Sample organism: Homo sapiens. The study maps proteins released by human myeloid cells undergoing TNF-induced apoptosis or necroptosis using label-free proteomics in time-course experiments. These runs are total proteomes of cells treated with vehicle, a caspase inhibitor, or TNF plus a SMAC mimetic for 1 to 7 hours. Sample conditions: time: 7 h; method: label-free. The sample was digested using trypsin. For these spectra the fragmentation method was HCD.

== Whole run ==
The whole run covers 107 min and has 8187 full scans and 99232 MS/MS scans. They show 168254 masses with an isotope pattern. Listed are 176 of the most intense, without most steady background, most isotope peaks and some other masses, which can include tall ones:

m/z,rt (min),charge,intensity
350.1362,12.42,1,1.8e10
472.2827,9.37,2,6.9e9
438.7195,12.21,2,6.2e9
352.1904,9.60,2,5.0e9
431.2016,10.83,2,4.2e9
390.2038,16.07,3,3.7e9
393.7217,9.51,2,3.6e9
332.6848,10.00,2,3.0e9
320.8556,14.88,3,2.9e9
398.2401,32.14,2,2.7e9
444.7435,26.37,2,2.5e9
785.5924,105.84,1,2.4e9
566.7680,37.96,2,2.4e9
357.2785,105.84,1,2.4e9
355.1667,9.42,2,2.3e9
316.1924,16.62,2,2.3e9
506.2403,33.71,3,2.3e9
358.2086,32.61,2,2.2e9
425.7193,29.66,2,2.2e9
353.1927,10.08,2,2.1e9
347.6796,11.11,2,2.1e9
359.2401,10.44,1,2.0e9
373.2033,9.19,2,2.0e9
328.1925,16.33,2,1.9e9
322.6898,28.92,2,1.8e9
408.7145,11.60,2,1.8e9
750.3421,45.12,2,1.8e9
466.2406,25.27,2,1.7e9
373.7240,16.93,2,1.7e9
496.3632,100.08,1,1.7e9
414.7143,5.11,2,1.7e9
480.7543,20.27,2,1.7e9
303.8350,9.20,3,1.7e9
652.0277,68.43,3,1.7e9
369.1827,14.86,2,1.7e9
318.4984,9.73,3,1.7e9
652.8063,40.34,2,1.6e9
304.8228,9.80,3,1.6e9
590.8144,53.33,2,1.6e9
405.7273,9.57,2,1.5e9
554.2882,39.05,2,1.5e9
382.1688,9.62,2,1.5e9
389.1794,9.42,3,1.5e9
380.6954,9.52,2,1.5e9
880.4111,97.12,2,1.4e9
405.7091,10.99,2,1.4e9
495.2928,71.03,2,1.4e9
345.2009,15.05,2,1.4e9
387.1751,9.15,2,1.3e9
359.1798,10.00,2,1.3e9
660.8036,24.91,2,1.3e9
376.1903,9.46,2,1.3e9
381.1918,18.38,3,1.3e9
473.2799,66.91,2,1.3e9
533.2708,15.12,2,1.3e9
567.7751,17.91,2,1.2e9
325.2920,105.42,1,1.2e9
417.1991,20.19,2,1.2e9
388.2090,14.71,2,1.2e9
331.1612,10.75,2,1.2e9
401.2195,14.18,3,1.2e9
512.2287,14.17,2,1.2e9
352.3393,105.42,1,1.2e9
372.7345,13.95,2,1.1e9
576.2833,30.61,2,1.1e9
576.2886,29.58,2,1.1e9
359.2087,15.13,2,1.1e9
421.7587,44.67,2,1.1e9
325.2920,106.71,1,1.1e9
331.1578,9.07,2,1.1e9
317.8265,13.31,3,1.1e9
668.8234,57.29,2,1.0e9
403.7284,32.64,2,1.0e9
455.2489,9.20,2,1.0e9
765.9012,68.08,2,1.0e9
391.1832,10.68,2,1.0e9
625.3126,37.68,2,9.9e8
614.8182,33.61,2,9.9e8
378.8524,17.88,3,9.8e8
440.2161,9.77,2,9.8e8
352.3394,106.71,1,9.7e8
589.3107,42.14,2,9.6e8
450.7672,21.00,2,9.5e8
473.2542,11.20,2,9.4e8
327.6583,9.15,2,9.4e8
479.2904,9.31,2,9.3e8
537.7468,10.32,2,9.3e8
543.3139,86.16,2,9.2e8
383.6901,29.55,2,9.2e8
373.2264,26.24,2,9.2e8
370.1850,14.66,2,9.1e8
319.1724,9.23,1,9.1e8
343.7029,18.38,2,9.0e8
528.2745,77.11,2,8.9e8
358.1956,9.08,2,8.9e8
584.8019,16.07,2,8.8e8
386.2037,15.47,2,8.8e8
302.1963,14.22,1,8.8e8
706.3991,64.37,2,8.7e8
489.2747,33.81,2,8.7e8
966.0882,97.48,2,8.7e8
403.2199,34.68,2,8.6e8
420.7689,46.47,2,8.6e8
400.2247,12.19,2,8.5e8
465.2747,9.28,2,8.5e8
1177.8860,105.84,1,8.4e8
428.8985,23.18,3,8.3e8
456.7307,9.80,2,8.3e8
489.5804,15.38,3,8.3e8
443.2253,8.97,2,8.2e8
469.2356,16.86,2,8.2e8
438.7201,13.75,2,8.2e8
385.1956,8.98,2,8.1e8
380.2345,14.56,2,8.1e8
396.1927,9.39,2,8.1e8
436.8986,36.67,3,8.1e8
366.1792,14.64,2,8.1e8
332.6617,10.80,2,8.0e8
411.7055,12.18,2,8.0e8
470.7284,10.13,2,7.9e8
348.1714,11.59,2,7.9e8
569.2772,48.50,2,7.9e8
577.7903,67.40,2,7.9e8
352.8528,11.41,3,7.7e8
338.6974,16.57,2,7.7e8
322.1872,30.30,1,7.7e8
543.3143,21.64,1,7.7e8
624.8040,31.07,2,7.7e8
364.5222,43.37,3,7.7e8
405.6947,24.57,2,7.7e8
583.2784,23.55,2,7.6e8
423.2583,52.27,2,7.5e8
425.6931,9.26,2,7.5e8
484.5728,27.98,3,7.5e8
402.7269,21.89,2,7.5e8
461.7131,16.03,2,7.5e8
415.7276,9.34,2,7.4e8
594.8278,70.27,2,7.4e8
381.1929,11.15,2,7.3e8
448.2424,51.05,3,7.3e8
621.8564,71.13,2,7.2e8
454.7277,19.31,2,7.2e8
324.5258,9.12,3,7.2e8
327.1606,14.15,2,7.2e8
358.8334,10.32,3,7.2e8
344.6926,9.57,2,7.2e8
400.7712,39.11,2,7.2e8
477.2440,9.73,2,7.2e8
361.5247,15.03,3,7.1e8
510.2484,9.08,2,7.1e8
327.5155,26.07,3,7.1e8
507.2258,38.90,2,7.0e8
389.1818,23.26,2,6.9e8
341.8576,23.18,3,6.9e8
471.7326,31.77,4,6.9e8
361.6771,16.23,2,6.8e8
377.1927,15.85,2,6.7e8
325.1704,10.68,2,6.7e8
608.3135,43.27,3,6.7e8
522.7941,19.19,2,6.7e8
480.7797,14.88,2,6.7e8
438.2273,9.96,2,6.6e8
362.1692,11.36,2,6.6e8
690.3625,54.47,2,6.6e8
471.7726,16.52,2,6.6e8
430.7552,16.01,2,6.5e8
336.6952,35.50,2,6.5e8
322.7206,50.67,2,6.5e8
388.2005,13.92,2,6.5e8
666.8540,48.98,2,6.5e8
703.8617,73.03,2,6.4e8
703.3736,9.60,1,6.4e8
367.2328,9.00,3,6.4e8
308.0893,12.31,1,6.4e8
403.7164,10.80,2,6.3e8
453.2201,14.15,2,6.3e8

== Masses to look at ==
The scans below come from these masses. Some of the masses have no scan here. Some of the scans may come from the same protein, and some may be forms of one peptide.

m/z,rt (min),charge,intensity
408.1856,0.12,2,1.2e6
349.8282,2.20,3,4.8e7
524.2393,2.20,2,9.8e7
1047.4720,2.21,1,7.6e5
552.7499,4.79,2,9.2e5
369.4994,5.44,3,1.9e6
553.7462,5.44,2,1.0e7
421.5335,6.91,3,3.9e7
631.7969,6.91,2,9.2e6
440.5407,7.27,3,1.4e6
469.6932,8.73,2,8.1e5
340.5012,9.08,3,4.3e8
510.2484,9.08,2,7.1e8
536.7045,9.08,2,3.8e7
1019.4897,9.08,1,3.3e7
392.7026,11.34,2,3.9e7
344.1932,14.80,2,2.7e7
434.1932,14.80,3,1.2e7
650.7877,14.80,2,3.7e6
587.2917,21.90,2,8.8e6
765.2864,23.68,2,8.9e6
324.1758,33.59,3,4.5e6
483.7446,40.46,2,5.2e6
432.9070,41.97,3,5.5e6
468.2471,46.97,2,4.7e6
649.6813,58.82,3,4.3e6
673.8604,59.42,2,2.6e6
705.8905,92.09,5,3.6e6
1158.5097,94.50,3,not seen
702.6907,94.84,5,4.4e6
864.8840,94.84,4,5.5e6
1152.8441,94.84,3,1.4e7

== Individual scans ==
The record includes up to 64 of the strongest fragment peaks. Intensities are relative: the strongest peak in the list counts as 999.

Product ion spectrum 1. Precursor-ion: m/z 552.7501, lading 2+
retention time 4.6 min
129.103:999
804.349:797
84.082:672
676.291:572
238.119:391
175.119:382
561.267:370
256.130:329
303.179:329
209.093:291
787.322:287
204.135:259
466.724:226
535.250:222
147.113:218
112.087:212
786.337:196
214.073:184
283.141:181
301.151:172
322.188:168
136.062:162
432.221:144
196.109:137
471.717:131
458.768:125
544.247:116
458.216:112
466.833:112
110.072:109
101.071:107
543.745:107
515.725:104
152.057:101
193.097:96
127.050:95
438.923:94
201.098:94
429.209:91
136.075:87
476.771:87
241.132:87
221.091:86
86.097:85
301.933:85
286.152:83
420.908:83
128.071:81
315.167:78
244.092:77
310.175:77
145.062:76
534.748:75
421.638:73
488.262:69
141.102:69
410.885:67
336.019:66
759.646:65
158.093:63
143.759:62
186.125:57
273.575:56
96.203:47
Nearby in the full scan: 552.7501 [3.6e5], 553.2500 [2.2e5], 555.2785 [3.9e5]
Top hit: [Carbamidomethyl]-DKQDEEQR
Match confidence: highly likely
Next best: none
From: Calreticulin (CALR, P27797)
Assignments:
84.082 immonium K-NH3
101.071 immonium Q
112.087 immonium R-NH3
145.062 a1
158.093 y1-NH3
175.119 y1
283.141 b2-H2O
286.152 y2-NH3
301.151 b2
303.179 y2
429.209 b3
432.221 y3
458.216 y7-NH3 2+
466.724 y7 2+
543.745 precursor-H2O 2+
544.247 precursor-H2O 2+ iso1
561.267 y4
676.291 y5
786.337 y6-H2O
787.322 y6-NH3
804.349 y6

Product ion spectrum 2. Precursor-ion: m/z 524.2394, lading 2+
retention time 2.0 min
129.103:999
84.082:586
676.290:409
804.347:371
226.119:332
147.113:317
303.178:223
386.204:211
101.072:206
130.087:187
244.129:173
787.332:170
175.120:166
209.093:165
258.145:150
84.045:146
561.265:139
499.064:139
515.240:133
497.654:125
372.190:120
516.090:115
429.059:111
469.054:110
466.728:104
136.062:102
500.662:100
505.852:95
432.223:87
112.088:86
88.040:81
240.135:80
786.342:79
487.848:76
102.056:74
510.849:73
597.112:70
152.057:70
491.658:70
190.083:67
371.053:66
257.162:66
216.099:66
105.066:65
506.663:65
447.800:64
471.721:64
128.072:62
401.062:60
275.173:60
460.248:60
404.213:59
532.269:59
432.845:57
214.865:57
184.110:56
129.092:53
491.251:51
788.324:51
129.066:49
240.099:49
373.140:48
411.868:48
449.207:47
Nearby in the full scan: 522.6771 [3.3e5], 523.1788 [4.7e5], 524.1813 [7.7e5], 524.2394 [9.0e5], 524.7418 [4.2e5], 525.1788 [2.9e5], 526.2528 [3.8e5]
Against scan 1, this peptide measures about 57.02 Da lighter. Shared peaks include scan 1's y1, y2, y3, y4, y5, y6 and y7 2+. Shifted by that mass: that scan's b2 to 244.129, b3 to 372.190.
Top hit: DKQDEEQR
Match confidence: almost certain
Next best: none
From: Calreticulin (CALR, P27797)
Assignments:
84.045 immonium E-H2O
84.082 immonium K-NH3
88.040 a1
101.072 immonium Q
102.056 immonium E
112.088 immonium R-NH3
175.120 y1
226.119 b2-H2O
244.129 b2
303.178 y2
372.190 b3
432.223 y3
466.728 y7 2+
515.240 precursor-H2O 2+
561.265 y4
676.290 y5
786.342 y6-H2O
787.332 y6-NH3
804.347 y6

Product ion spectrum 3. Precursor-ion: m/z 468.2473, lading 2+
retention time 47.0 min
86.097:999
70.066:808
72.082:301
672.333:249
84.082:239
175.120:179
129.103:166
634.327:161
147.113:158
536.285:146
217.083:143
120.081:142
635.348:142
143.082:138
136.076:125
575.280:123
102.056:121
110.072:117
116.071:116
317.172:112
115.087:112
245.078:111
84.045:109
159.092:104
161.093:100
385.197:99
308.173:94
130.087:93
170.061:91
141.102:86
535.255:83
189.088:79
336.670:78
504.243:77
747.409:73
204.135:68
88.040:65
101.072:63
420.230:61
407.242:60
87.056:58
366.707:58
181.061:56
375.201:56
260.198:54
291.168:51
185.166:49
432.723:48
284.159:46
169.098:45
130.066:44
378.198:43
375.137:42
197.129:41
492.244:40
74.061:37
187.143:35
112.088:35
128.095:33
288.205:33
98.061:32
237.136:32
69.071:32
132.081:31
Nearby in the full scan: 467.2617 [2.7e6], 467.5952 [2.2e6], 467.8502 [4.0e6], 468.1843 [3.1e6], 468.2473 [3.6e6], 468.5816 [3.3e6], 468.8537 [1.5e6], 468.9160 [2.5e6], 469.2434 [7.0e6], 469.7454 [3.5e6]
Top hit: STIVDC[Carbamidomethyl]LK
Match confidence: almost certain
Next best: none
From: AP-1 complex subunit gamma-1 (AP1G1, O43747)
Assignments:
72.082 immonium V
74.061 immonium T
84.082 immonium K-NH3
86.097 immonium L/I
88.040 immonium D
129.103 y1-H2O
130.087 y1-NH3
147.113 y1
161.093 a2
189.088 b2
260.198 y2
284.159 b3-H2O
375.137 int(VDC[Carbamidomethyl])
420.230 y3
535.255 y4
634.327 y5
747.409 y6
Looks chimeric with: GIHVEVPPAEAER (3+), giving y1 175.120, b3 308.173, y3 375.201, b4 407.242, y4 504.243, b5 536.285, y5 575.280, y6 672.333

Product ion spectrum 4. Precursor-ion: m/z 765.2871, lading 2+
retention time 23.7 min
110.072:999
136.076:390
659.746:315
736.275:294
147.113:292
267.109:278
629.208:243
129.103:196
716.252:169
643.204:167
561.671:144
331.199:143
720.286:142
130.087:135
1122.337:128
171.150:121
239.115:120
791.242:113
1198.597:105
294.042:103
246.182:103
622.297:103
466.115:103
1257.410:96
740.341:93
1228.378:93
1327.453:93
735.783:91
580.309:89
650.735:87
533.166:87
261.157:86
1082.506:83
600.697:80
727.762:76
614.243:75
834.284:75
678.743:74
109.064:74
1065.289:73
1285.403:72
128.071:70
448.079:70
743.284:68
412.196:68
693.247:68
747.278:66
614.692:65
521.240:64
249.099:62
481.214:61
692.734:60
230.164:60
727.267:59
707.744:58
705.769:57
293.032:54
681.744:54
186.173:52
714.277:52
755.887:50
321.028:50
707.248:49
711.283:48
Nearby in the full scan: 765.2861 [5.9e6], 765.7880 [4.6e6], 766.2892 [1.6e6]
Top hit: HEQNIDC[Carbamidomethyl]GGGYVK, carrying an iron(III) ion in place of three protons (+52.911 Da) at an undetermined site
Match confidence: about even
Next best: none
From: Calreticulin (CALR, P27797), if the peptide is right
Assignments:
110.072 immonium H
129.103 y1-H2O
130.087 y1-NH3
136.076 immonium Y
147.113 y1
246.182 y2
448.079 b3
580.309 y6
740.341 y7
1082.506 y10

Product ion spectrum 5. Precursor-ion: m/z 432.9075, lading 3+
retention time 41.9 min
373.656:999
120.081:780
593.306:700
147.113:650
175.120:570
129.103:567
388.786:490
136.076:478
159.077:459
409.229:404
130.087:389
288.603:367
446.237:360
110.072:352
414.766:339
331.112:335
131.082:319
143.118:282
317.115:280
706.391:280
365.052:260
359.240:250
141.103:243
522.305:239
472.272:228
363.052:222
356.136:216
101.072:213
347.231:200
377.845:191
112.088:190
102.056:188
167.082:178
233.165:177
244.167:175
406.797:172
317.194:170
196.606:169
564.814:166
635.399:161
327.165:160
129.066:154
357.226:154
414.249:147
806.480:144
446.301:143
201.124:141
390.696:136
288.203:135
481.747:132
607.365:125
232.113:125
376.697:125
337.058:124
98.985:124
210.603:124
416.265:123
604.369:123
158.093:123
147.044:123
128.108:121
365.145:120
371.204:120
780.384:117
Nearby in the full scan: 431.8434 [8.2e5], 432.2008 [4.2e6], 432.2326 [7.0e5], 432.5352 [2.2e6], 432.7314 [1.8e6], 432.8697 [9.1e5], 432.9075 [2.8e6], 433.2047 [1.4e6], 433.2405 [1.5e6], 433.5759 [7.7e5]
Top hit: APGQHGGFVVTVK
Match confidence: almost certain
Next best: none
From: SWI/SNF-related matrix-associated actin-dependent regulator of chromatin subfamily E member 1-related (HMG20B, Q9P0W2)
Assignments:
101.072 immonium Q
110.072 immonium H
120.081 immonium F
129.103 y1-H2O
130.087 y1-NH3
141.103 a2
147.113 y1
347.231 y3
409.229 y12 3+
446.301 y4
472.272 y9 2+
564.814 y11 2+
806.480 y8

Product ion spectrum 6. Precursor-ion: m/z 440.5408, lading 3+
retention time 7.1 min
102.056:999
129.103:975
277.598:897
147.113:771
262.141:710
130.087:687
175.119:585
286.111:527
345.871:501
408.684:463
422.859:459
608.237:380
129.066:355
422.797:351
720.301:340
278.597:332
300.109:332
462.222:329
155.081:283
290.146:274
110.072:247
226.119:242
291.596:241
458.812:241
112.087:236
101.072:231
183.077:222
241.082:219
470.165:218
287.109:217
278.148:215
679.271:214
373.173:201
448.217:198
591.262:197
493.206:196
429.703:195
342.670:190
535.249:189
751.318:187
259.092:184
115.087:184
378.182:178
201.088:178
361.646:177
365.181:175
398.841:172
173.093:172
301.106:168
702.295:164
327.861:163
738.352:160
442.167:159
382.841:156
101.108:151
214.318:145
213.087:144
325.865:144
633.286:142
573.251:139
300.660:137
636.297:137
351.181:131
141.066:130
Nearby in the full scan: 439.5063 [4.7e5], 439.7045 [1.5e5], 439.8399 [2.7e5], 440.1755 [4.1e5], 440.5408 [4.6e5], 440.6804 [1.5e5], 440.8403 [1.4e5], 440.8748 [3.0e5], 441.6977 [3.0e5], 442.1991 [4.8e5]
Top hit: [Carbamidomethyl]-RKEEEEAEDK
Match confidence: less likely
Next best: RK[Carbamidomethyl]EEEEAEDK (less likely)
Localization is not certain.
From: Calreticulin (CALR, P27797), if the peptide is right
Assignments for the leading candidate:
101.108 immonium K
102.056 immonium E
112.087 immonium R-NH3
129.103 y1-H2O
130.087 y1-NH3
147.113 y1
262.141 y2
300.660 b4 2+
365.181 b5 2+
373.173 y3-H2O
429.703 b6 2+
462.222 y4
573.251 y5-H2O
591.262 y5
702.295 y6-H2O
720.301 y6

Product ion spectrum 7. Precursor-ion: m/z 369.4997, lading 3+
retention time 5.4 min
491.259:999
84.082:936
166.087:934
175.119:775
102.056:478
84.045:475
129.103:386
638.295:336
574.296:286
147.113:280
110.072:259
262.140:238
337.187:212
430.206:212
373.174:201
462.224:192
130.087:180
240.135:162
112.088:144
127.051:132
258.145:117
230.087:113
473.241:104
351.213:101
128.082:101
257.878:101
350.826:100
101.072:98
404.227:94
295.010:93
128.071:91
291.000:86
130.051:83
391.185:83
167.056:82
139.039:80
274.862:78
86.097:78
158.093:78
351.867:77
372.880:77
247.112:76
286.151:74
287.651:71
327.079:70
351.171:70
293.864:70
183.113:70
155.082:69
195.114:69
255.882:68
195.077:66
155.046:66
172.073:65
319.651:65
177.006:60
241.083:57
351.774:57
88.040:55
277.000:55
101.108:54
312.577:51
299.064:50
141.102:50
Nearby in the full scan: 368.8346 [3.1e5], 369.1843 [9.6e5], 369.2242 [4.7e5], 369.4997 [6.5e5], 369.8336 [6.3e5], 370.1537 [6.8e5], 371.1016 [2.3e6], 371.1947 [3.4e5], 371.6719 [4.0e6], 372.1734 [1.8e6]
Top hit: KEEEEAEDK
Match confidence: highly likely
Next best: none
From: Calreticulin (CALR, P27797)
Assignments:
84.045 immonium E-H2O
84.082 immonium K-NH3
88.040 immonium D
101.108 a1
102.056 immonium E
129.103 y1-H2O
130.087 y1-NH3
147.113 y1
240.135 b2-H2O
258.145 b2
262.140 y2
373.174 y3-H2O
391.185 y3
462.224 y4

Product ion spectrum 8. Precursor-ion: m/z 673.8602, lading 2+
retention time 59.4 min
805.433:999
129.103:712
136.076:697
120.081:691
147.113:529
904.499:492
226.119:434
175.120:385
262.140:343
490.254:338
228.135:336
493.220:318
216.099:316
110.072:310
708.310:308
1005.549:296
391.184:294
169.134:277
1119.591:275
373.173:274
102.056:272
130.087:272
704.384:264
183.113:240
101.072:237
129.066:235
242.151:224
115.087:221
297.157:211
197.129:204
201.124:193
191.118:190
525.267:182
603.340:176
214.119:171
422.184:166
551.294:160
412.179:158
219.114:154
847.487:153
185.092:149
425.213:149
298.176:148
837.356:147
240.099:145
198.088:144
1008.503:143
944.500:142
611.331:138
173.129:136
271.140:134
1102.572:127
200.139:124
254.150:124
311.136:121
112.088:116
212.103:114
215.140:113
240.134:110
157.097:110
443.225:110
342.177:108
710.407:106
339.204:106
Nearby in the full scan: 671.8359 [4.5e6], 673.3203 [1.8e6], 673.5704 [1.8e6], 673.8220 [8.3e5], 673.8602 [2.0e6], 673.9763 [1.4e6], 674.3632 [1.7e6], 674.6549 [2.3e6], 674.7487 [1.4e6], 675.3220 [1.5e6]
Top hit: AGVNTVTTLVEN[Deamidated]K
Match confidence: almost certain
Next best: none
From: Large ribosomal subunit protein eL8 (RPL7A, P62424)
Assignments:
101.072 a2
102.056 immonium E
129.066 b2
129.103 y1-H2O
130.087 y1-NH3
147.113 y1
157.097 int(GV)
173.129 int(TV-CO)
183.113 int(TV-H2O)
197.129 int(TL-H2O)
198.088 int(NT-H2O)
200.139 a3
201.124 int(TV)
214.119 int(VN)
215.140 int(TL)
216.099 int(NT)
228.135 b3
262.140 y2
271.140 int(GVN)
342.177 b4
373.173 y3-H2O
391.184 y3
425.213 b5-H2O
443.225 b5
490.254 y4
525.267 b6-NH3
551.294 y10-H2O 2+
603.340 y5
704.384 y6
805.433 y7
904.499 y8
1005.549 y9
1102.572 y10-NH3
1119.591 y10

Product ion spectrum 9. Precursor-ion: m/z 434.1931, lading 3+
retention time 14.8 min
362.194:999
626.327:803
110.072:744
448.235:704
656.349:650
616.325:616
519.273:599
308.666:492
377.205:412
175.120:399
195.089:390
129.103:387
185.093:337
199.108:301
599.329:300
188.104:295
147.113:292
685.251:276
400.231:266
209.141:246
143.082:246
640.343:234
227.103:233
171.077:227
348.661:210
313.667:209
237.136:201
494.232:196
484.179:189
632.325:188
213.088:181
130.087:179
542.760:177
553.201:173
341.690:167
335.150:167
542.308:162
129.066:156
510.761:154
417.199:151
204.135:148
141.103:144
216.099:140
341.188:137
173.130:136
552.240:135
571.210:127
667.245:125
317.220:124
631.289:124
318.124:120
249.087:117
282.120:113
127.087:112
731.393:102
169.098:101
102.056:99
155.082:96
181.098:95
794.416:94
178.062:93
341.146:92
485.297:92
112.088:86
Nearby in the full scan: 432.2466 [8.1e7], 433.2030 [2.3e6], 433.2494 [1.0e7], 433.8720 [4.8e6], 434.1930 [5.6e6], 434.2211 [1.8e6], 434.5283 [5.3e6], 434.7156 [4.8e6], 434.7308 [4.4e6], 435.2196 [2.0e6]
Top hit: GHSSDSNPAIC[Carbamidomethyl]R
Match confidence: almost certain
Next best: none
From: RRP12-like protein (RRP12, Q5JTH9)
Assignments:
110.072 immonium H
112.088 immonium R-NH3
175.120 y1
195.089 b2
282.120 b3
308.666 y5 2+
318.124 y2-NH3
335.150 y2
448.235 y3
484.179 b5
519.273 y4
553.201 b6-H2O
571.210 b6
616.325 y5
667.245 b7-H2O
685.251 b7
Looks chimeric with: HVAEDLGK (2+), giving y1 147.113, y2 204.135, b2 237.136, y3 317.220, b5 552.240, y6 632.325, y7 731.393

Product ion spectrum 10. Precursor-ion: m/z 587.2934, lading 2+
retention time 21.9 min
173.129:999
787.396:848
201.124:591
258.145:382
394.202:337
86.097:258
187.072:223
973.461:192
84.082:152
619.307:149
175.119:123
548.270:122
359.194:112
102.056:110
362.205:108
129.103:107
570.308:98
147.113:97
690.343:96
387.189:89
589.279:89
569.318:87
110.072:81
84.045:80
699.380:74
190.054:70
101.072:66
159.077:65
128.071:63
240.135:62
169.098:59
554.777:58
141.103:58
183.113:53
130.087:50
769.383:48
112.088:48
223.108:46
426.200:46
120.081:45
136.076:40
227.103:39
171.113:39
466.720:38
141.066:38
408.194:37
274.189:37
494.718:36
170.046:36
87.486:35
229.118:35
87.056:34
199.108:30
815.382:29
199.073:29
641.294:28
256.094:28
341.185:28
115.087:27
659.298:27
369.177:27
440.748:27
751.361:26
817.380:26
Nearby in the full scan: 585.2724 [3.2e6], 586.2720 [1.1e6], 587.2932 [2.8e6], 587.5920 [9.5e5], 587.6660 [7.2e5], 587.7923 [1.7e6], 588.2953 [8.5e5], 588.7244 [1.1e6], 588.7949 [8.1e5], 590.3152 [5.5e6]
Top hit: SLGEPAAGEGSAK
Match confidence: almost certain
Next best: none
From: Ribonuclease P protein subunit p25 (RPP25, Q9BUL9)
Assignments:
84.045 immonium E-H2O
84.082 immonium K-NH3
86.097 immonium L/I
102.056 immonium E
129.103 y1-H2O
130.087 y1-NH3
141.066 int(SA-H2O)
141.103 int(PA-CO)
147.113 y1
159.077 int(SA)
169.098 int(PA)
171.113 int(LG)
173.129 a2
183.113 b2-H2O
187.072 int(GE)
199.108 int(EP-CO)
201.124 b2
227.103 int(EP)
240.135 b3-H2O
258.145 b3
359.194 a4
362.205 y4
369.177 b4-H2O
387.189 b4
394.202 y9 2+
426.200 int(PAAGE)
548.270 y6
619.307 y7
690.343 y8
769.383 y9-H2O
787.396 y9
973.461 y11

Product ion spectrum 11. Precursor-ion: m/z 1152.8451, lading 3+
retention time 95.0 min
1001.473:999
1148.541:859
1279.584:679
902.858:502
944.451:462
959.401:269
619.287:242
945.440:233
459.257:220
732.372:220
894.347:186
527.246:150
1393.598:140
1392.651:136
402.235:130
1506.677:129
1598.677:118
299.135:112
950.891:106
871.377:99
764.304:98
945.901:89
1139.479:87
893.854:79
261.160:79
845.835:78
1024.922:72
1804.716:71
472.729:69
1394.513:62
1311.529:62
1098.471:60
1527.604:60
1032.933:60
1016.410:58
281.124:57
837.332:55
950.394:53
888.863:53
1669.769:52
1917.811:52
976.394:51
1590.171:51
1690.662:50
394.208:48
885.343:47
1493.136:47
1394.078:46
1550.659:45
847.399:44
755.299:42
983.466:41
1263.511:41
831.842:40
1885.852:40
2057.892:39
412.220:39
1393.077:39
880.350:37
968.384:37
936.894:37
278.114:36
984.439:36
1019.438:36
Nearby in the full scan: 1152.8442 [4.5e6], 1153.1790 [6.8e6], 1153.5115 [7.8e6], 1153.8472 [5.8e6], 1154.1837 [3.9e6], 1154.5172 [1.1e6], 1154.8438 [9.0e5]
Top hit: LFPNSLDQTDMHGDSEYNIMFGPDIC[Carbamidomethyl]GPGTK
Match confidence: almost certain
Next best: none
From: Calreticulin (CALR, P27797)
Assignments:
261.160 b2
278.114 int(YN)
281.124 int(PNS-H2O)
299.135 int(PNS)
402.235 y4
412.220 int(PNSL)
459.257 y5
472.729 y9 2+
527.246 int(PNSLD)
619.287 y6
732.372 y7
847.399 y8
944.451 y9
983.466 y10-H2O
984.439 y10-NH3
1001.473 y10
1032.933 b18 2+
1148.541 y11
1279.584 y12
1393.077 y25 2+
1493.136 y27 2+
1590.171 y29-NH3 2+
1598.677 y29 2+
1669.769 y15
1885.852 y17
2057.892 y19

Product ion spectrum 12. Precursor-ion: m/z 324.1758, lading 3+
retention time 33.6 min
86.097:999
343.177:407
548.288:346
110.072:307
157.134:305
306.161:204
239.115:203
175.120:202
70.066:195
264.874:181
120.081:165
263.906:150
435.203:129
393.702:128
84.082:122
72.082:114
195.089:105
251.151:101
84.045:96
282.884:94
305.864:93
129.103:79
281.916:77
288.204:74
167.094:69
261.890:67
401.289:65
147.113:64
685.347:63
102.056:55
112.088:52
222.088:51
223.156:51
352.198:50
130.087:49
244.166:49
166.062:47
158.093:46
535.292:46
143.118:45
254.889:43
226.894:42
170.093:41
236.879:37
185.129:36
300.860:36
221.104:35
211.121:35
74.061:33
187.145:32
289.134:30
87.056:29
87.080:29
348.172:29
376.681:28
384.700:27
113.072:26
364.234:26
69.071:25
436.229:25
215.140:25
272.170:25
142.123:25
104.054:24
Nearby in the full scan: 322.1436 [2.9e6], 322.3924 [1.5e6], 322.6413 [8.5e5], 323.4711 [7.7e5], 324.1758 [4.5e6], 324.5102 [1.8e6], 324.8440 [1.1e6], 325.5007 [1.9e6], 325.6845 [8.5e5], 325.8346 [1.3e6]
Top hit: ALTHLEMR
Match confidence: almost certain
Next best: none
From: Metastasis-associated protein MTA2 (MTA2, O94776)
Assignments:
74.061 immonium T
84.045 immonium E-H2O
86.097 immonium L/I
102.056 immonium E
104.054 immonium M
110.072 immonium H
112.088 immonium R-NH3
157.134 a2
158.093 y1-NH3
175.120 y1
185.129 b2
187.145 int(LT-CO)
211.121 int(TH-CO)
215.140 int(LT)
221.104 int(TH-H2O)
223.156 int(HL-CO)
239.115 int(TH)
251.151 int(HL)
289.134 y2-NH3
306.161 y2
343.177 y5 2+
352.198 int(LTH)
384.700 y6-H2O 2+
393.702 y6 2+
435.203 y3
548.288 y4
685.347 y5

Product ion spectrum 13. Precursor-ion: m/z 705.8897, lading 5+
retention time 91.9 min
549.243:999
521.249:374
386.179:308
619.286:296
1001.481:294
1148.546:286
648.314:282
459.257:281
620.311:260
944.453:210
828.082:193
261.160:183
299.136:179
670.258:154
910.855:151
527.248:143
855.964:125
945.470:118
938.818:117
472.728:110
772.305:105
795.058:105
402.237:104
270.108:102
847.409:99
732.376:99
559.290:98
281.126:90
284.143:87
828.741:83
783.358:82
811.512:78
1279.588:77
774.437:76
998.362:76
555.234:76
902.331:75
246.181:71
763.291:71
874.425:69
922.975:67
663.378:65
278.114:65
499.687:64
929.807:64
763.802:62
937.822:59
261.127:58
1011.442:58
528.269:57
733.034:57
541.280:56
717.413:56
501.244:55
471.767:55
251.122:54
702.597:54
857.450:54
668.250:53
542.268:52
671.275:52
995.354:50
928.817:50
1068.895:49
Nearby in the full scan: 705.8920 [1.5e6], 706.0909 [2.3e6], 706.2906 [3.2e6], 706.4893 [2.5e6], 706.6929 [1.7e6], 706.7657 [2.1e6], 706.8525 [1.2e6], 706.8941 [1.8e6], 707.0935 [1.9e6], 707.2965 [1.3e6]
Top hit: LFPNSLDQTDM[Oxidation]HGDSEYNIMFGPDIC[Carbamidomethyl]GPGTK + an iron(III) ion in place of three protons (+52.911 Da) (site open)
Match confidence: less likely
Next best: none
From: Calreticulin (CALR, P27797), if the peptide is right
Assignments:
261.160 b2
270.108 int(GPD)
281.126 int(PNS-H2O)
299.136 int(PNS)
402.237 y4
459.257 y5
472.728 y9 2+
501.244 y10 2+
527.248 int(PNSLD)
541.280 b5-H2O
542.268 b5-NH3
559.290 b5
619.286 y6
732.376 y7
763.291 b13 2+
847.409 y8
944.453 y9
1001.481 y10
1148.546 y11
1279.588 y12

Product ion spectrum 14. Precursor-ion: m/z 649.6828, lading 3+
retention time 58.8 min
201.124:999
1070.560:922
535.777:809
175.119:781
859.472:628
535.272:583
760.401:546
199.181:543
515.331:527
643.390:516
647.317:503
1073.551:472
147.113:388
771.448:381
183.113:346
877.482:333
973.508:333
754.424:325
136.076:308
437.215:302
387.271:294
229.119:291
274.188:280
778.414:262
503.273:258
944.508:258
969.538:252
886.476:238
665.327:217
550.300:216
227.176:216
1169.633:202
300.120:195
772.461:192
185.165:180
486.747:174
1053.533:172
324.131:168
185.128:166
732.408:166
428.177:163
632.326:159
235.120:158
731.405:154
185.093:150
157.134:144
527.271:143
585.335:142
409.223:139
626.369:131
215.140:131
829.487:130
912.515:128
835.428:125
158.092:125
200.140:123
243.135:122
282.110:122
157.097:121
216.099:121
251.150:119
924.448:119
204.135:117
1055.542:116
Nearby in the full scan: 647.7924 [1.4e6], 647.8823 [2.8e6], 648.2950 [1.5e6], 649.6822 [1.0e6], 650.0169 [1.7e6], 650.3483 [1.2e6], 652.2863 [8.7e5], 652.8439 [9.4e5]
Top hit: EVLGEHIVPSDQQQIVR
Match confidence: almost certain
Next best: none
From: Probable RNA-binding protein EIF1AD (EIF1AD, Q8N9N8)
Assignments:
157.097 int(PS-CO)
158.092 y1-NH3
175.119 y1
185.093 int(PS)
201.124 a2
229.119 b2
251.150 int(HI)
274.188 y2
282.110 int(PSD-H2O)
300.120 int(PSD)
324.131 int(GEH)
387.271 y3
428.177 int(PSDQ)
437.215 int(LGEH)
515.331 y4
527.271 y9-NH3 2+
626.369 y5-NH3
643.390 y5
647.317 b6-H2O
665.327 b6
754.424 y6-NH3
760.401 b7-H2O
771.448 y6
778.414 b7
859.472 b8-H2O
877.482 b8
886.476 y7
973.508 y8
1053.533 y9-NH3
1070.560 y9
1169.633 y10

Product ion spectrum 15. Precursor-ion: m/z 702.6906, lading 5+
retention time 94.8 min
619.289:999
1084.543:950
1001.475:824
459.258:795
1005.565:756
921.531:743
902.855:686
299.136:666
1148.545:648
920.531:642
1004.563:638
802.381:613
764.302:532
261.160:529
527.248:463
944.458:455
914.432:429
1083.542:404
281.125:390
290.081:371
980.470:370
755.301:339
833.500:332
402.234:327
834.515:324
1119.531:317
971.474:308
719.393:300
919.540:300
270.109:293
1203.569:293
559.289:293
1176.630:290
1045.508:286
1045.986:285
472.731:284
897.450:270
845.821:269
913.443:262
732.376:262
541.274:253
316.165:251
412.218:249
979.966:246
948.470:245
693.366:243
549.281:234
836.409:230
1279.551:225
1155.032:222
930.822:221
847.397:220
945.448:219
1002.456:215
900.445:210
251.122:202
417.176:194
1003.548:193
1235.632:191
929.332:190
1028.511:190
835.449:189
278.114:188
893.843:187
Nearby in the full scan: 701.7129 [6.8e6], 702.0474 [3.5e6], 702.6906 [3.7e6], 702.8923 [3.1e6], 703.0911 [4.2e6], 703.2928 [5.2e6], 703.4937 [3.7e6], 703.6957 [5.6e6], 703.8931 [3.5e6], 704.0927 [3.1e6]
Top hit: LFPNSLDQTDMHGDSEYNIMFGPDIC[Carbamidomethyl]GPGTK + an iron(III) ion in place of three protons (+52.911 Da) (site open)
Match confidence: about even
Next best: none
From: Calreticulin (CALR, P27797), if the peptide is right
Assignments:
261.160 b2
270.109 int(GPD)
281.125 int(PNS-H2O)
299.136 int(PNS)
402.234 y4
412.218 int(PNSL)
417.176 int(FGPD)
459.258 y5
472.731 y9 2+
527.248 int(PNSLD)
541.274 b5-H2O
559.289 b5
619.289 y6
732.376 y7
847.397 y8
897.450 b8-H2O
944.458 y9
1001.475 y10
1148.545 y11

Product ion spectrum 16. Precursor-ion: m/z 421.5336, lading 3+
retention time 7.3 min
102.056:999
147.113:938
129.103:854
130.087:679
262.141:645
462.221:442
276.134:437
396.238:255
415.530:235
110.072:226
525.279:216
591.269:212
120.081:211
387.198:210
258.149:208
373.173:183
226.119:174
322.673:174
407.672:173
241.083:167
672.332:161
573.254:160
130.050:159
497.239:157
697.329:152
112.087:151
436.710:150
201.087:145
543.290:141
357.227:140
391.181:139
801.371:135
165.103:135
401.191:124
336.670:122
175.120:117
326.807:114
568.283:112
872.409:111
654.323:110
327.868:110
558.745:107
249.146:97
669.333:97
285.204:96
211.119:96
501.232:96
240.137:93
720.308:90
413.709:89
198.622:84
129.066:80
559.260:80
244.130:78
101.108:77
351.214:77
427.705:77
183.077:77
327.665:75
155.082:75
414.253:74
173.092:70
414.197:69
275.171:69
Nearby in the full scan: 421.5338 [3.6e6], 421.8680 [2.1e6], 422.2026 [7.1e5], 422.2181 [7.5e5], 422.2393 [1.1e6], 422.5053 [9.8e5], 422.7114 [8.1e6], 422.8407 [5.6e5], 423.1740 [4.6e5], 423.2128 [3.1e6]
Compared with scan 7, the neutral mass is about 156.10 Da heavier. The peaks in common include that scan's y1, y2, y3 and y4.
Top hit: RKEEEEAEDK
Match confidence: almost certain
Next best: none
From: Calreticulin (CALR, P27797)
Assignments:
101.108 immonium K
102.056 immonium E
112.087 immonium R-NH3
129.103 y1-H2O
130.087 y1-NH3
147.113 y1
173.092 int(EA-CO)
183.077 int(EA-H2O)
198.622 b3-H2O 2+
201.087 int(EA)
244.130 y2-H2O
262.141 y2
285.204 b2
327.665 b5-H2O 2+
336.670 b5 2+
373.173 y3-H2O
391.181 y3
396.238 b3-H2O
401.191 b6 2+
415.530 precursor-H2O 3+
427.705 b7-H2O 2+
436.710 b7 2+
462.221 y4
501.232 b8 2+
525.279 b4-H2O
543.290 b4
558.745 b9 2+
573.254 y5-H2O
591.269 y5
654.323 b5-H2O
672.332 b5
720.308 y6
801.371 b6
872.409 b7

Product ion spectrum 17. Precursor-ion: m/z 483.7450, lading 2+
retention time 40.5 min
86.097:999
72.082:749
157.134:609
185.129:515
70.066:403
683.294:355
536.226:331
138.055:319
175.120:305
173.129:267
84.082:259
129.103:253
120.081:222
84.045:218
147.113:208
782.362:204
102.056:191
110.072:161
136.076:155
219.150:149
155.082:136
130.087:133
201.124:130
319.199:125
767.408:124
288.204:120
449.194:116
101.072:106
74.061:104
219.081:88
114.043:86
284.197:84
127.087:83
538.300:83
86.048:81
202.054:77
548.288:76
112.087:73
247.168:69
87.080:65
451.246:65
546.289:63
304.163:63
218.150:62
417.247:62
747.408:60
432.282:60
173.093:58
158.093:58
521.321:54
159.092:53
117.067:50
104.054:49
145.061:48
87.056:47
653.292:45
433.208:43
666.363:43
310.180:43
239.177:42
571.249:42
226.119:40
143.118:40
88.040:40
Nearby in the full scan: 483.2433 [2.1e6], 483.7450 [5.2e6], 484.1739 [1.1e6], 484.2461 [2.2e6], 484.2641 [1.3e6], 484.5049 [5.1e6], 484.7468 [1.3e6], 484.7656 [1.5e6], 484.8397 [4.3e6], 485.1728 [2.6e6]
Top hit: AIVFSGC[Carbamidomethyl]GR
Match confidence: almost certain
Next best: none
From: Ribonuclease P protein subunit p25 (RPP25, Q9BUL9)
Assignments:
72.082 immonium V
86.097 immonium L/I
112.087 immonium R-NH3
117.067 int(SG-CO)
120.081 immonium F
145.061 int(SG)
157.134 a2
158.093 y1-NH3
175.120 y1
185.129 b2
284.197 b3
449.194 y4
536.226 y5
683.294 y6
782.362 y7

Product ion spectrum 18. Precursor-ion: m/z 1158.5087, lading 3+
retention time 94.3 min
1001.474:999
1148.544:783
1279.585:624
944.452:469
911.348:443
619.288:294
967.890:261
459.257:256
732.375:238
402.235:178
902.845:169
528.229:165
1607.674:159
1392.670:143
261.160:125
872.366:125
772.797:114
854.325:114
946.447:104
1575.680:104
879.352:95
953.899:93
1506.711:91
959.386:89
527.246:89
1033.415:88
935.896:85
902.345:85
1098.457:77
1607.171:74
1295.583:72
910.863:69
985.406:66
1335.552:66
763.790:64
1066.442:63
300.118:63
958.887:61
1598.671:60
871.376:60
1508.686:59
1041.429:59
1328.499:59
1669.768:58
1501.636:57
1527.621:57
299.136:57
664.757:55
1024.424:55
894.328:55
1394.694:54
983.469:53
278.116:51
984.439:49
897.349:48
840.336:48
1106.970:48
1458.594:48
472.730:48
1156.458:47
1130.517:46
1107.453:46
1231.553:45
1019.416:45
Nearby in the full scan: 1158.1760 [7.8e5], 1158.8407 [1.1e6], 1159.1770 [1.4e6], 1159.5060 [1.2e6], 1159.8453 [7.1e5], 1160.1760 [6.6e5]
Top hit: LFPN[Deamidated]SLDQTDM[Oxidation]HGDSEYNIMFGPDIC[Carbamidomethyl]GPGTK
Match confidence: less likely
Next best: LFPNSLDQ[Deamidated]TDM[Oxidation]HGDSEYNIMFGPDIC[Carbamidomethyl]GPGTK (less likely); LFPNSLDQTDM[Oxidation]HGDSEYNIMFGPDIC[Carbamidomethyl]GPGTK selected as M+1 (less likely)
From: Calreticulin (CALR, P27797), if the peptide is right
Assignments for the leading candidate:
261.160 b2
278.116 int(YN)
300.118 int(PN[Deamidated]S)
402.235 y4
459.257 y5
472.730 y9 2+
528.229 int(PN[Deamidated]SLD)
619.288 y6
732.375 y7
944.452 y9
983.469 y10-H2O
984.439 y10-NH3
1001.474 y10
1041.429 b18 2+
1148.544 y11
1279.585 y12
1392.670 y13
1506.711 y14
1598.671 y29-NH3 2+
1607.171 y29 2+
1607.674 y29 2+ iso1
1669.768 y15

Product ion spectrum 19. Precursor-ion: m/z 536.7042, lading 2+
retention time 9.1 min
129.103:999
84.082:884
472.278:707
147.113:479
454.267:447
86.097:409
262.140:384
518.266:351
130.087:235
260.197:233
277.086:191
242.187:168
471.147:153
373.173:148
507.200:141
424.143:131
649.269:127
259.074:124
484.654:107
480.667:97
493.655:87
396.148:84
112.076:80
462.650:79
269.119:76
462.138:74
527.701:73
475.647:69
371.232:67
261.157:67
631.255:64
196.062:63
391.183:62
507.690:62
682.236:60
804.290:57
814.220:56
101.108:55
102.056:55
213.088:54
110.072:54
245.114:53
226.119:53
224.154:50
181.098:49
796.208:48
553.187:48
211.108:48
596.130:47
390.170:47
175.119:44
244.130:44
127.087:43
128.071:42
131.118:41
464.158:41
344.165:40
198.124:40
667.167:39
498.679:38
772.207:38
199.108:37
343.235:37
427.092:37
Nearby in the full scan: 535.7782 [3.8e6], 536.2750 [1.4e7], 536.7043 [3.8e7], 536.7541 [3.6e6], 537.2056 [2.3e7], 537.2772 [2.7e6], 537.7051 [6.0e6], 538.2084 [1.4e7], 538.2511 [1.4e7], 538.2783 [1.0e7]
Top hit: LKEEEEDK with an iron(III) ion in place of three protons (+52.911 Da); the site is not settled
Match confidence: highly likely
Next best: none
From: Calreticulin (CALR, P27797)
Assignments:
84.082 immonium K-NH3
86.097 immonium L/I
101.108 immonium K
102.056 immonium E
129.103 y1-H2O
130.087 y1-NH3
147.113 y1
242.187 b2
244.130 y2-H2O
245.114 y2-NH3
262.140 y2
373.173 y3-H2O
391.183 y3
396.148 a3
424.143 b3
527.701 precursor-H2O 2+
553.187 b4
631.255 y5-H2O
649.269 y5

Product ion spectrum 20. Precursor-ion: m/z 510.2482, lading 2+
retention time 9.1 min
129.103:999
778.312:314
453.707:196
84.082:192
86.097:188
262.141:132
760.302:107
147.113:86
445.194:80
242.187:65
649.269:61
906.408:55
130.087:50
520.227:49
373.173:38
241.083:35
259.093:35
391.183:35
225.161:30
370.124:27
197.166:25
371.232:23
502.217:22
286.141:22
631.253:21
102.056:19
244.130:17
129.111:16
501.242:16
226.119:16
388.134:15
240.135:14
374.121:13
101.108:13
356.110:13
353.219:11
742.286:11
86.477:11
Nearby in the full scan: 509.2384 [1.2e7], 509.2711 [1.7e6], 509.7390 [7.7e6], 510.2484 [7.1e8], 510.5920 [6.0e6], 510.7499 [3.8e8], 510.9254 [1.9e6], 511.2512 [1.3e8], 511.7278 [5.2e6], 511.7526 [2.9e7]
Against scan 19, the neutral mass is about 52.91 Da lighter. Shared peaks include scan 19's b2, y1, y2, y3 and y5. Moved by the same mass: scan 19's b3 to 371.232.
Top hit: LKEEEEDK
Match confidence: almost certain
Next best: none
From: Calreticulin (CALR, P27797)
Assignments:
84.082 immonium K-NH3
86.097 immonium L/I
101.108 immonium K
102.056 immonium E
129.103 y1-H2O
130.087 y1-NH3
147.113 y1
225.161 b2-NH3
241.083 int(EE-H2O)
242.187 b2
244.130 y2-H2O
259.093 int(EE)
262.141 y2
353.219 b3-H2O
356.110 int(EED-H2O)
370.124 int(EEE-H2O)
371.232 b3
373.173 y3-H2O
374.121 int(EED)
388.134 int(EEE)
391.183 y3
445.194 y7-NH3 2+
453.707 y7 2+
501.242 precursor-H2O 2+
502.217 y4-H2O
520.227 y4
631.253 y5-H2O
649.269 y5
760.302 y6-H2O
778.312 y6
906.408 y7

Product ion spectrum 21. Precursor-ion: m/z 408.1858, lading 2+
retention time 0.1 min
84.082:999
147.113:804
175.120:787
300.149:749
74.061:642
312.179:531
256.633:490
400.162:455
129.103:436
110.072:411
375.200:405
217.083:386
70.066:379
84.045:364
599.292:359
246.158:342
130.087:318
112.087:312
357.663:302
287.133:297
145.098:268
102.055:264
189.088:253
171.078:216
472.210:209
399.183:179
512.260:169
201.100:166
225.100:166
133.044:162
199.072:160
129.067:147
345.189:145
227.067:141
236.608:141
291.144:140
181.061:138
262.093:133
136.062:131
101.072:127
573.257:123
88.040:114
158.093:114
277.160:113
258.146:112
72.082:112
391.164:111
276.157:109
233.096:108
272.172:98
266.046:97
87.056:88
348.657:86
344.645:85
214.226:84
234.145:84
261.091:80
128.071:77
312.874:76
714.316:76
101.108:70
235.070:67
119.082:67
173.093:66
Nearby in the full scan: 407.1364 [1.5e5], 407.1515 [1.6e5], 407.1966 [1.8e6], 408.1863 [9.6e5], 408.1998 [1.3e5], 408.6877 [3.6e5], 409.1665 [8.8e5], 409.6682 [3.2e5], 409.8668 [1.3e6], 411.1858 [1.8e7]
Top hit: TDSHEAR
Match confidence: almost certain
Next best: none
From: Ribosomal RNA-processing protein 8 (RRP8, O43159)
Assignments:
74.061 a1
84.045 immonium E-H2O
88.040 immonium D
102.055 immonium E
110.072 immonium H
112.087 immonium R-NH3
158.093 y1-NH3
175.120 y1
189.088 a2
199.072 b2-H2O
217.083 b2
246.158 y2
256.633 y4 2+
291.144 y5-H2O 2+
300.149 y5 2+
348.657 y6-H2O 2+
357.663 y6 2+
375.200 y3
399.183 precursor-H2O 2+
512.260 y4
599.292 y5
714.316 y6

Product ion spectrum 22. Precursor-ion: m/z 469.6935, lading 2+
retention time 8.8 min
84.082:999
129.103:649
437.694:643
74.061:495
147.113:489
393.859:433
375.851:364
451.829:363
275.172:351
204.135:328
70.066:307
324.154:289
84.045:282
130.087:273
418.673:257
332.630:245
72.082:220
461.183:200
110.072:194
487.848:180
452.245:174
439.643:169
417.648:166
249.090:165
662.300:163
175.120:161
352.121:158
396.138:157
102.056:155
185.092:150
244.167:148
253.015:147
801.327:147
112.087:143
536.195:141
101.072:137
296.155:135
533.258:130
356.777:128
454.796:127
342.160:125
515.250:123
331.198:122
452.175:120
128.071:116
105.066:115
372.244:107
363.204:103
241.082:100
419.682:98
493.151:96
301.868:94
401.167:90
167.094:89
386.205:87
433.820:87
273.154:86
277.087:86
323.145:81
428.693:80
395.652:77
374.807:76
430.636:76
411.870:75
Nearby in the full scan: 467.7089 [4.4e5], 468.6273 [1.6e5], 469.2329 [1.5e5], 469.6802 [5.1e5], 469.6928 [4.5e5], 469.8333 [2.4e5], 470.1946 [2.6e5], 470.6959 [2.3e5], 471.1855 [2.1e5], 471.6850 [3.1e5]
Top hit: M[Oxidation]EEEEGAK
Match confidence: almost certain
Next best: none
From: RRP12-like protein (RRP12, Q5JTH9)
Assignments:
84.045 immonium E-H2O
84.082 immonium K-NH3
102.056 immonium E
129.103 y1-H2O
130.087 y1-NH3
147.113 y1
249.090 a2
275.172 y3
277.087 b2
323.145 y6-NH3 2+
386.205 y4-H2O
437.694 precursor-CH4SO 2+
461.183 precursor-NH3 2+
515.250 y5-H2O
533.258 y5
662.300 y6

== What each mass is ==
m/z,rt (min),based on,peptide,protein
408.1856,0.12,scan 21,TDSHEAR,RRP8
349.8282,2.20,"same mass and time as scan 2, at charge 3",DKQDEEQR,CALR
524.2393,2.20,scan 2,DKQDEEQR,CALR
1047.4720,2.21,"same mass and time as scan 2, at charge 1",DKQDEEQR,CALR
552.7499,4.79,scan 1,[Carbamidomethyl]-DKQDEEQR,CALR
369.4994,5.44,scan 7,KEEEEAEDK,CALR
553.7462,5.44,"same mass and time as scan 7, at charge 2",KEEEEAEDK,CALR
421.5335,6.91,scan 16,RKEEEEAEDK,CALR
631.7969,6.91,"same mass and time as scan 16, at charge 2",RKEEEEAEDK,CALR
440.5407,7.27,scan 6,[Carbamidomethyl]-RKEEEEAEDK (only a guess),"CALR, if the peptide is right"
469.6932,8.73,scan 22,M[Oxidation]EEEEGAK,RRP12
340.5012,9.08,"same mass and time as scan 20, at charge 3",LKEEEEDK,CALR
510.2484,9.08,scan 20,LKEEEEDK,CALR
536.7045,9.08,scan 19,LKEEEEDK + an iron(III) ion in place of three protons (+52.911 Da) (site open),CALR
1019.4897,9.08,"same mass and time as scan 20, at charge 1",LKEEEEDK,CALR
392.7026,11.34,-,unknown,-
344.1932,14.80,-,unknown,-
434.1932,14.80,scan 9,GHSSDSNPAIC[Carbamidomethyl]R,RRP12
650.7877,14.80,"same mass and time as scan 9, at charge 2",GHSSDSNPAIC[Carbamidomethyl]R,RRP12
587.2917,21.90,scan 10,SLGEPAAGEGSAK,RPP25
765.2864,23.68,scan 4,"HEQNIDC[Carbamidomethyl]GGGYVK and an iron(III) ion in place of three protons (+52.911 Da), position not fixed by the fragments (only a guess)","CALR, if the peptide is right"
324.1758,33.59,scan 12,ALTHLEMR,MTA2
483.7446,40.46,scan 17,AIVFSGC[Carbamidomethyl]GR,RPP25
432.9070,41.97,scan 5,APGQHGGFVVTVK,HMG20B
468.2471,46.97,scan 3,STIVDC[Carbamidomethyl]LK,AP1G1
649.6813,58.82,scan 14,EVLGEHIVPSDQQQIVR,EIF1AD
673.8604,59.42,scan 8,AGVNTVTTLVEN[Deamidated]K,RPL7A
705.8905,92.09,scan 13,"LFPNSLDQTDM[Oxidation]HGDSEYNIMFGPDIC[Carbamidomethyl]GPGTK plus an iron(III) ion in place of three protons (+52.911 Da), site not determined (only a guess)","CALR, if the peptide is right"
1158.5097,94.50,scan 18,LFPN[Deamidated]SLDQTDM[Oxidation]HGDSEYNIMFGPDIC[Carbamidomethyl]GPGTK (only a guess),"CALR, if the peptide is right"
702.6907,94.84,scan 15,LFPNSLDQTDMHGDSEYNIMFGPDIC[Carbamidomethyl]GPGTK + an iron(III) ion in place of three protons (+52.911 Da) (site open) (only a guess),"CALR, if the peptide is right"
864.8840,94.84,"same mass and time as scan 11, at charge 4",LFPNSLDQTDMHGDSEYNIMFGPDIC[Carbamidomethyl]GPGTK,CALR
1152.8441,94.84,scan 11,LFPNSLDQTDMHGDSEYNIMFGPDIC[Carbamidomethyl]GPGTK,CALR

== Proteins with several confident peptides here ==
- Scans 1, 2, 7, 11, 16, 19 and 20: 5 peptides of Calreticulin (CALR, P27797). These scans cover residues 112-142, 359-374 and 376-385 of its 417 residues. Scans 4, 6, 13, 15 and 18 may belong here too.
- Scans 9 and 22: 2 peptides of RRP12-like protein (RRP12, Q5JTH9). These scans cover residues 21-32 and 1165-1172 of its 1297 residues.
- Scans 10 and 17: 2 peptides of Ribonuclease P protein subunit p25 (RPP25, Q9BUL9). These scans cover residues 64-72 and 172-184 of its 199 residues.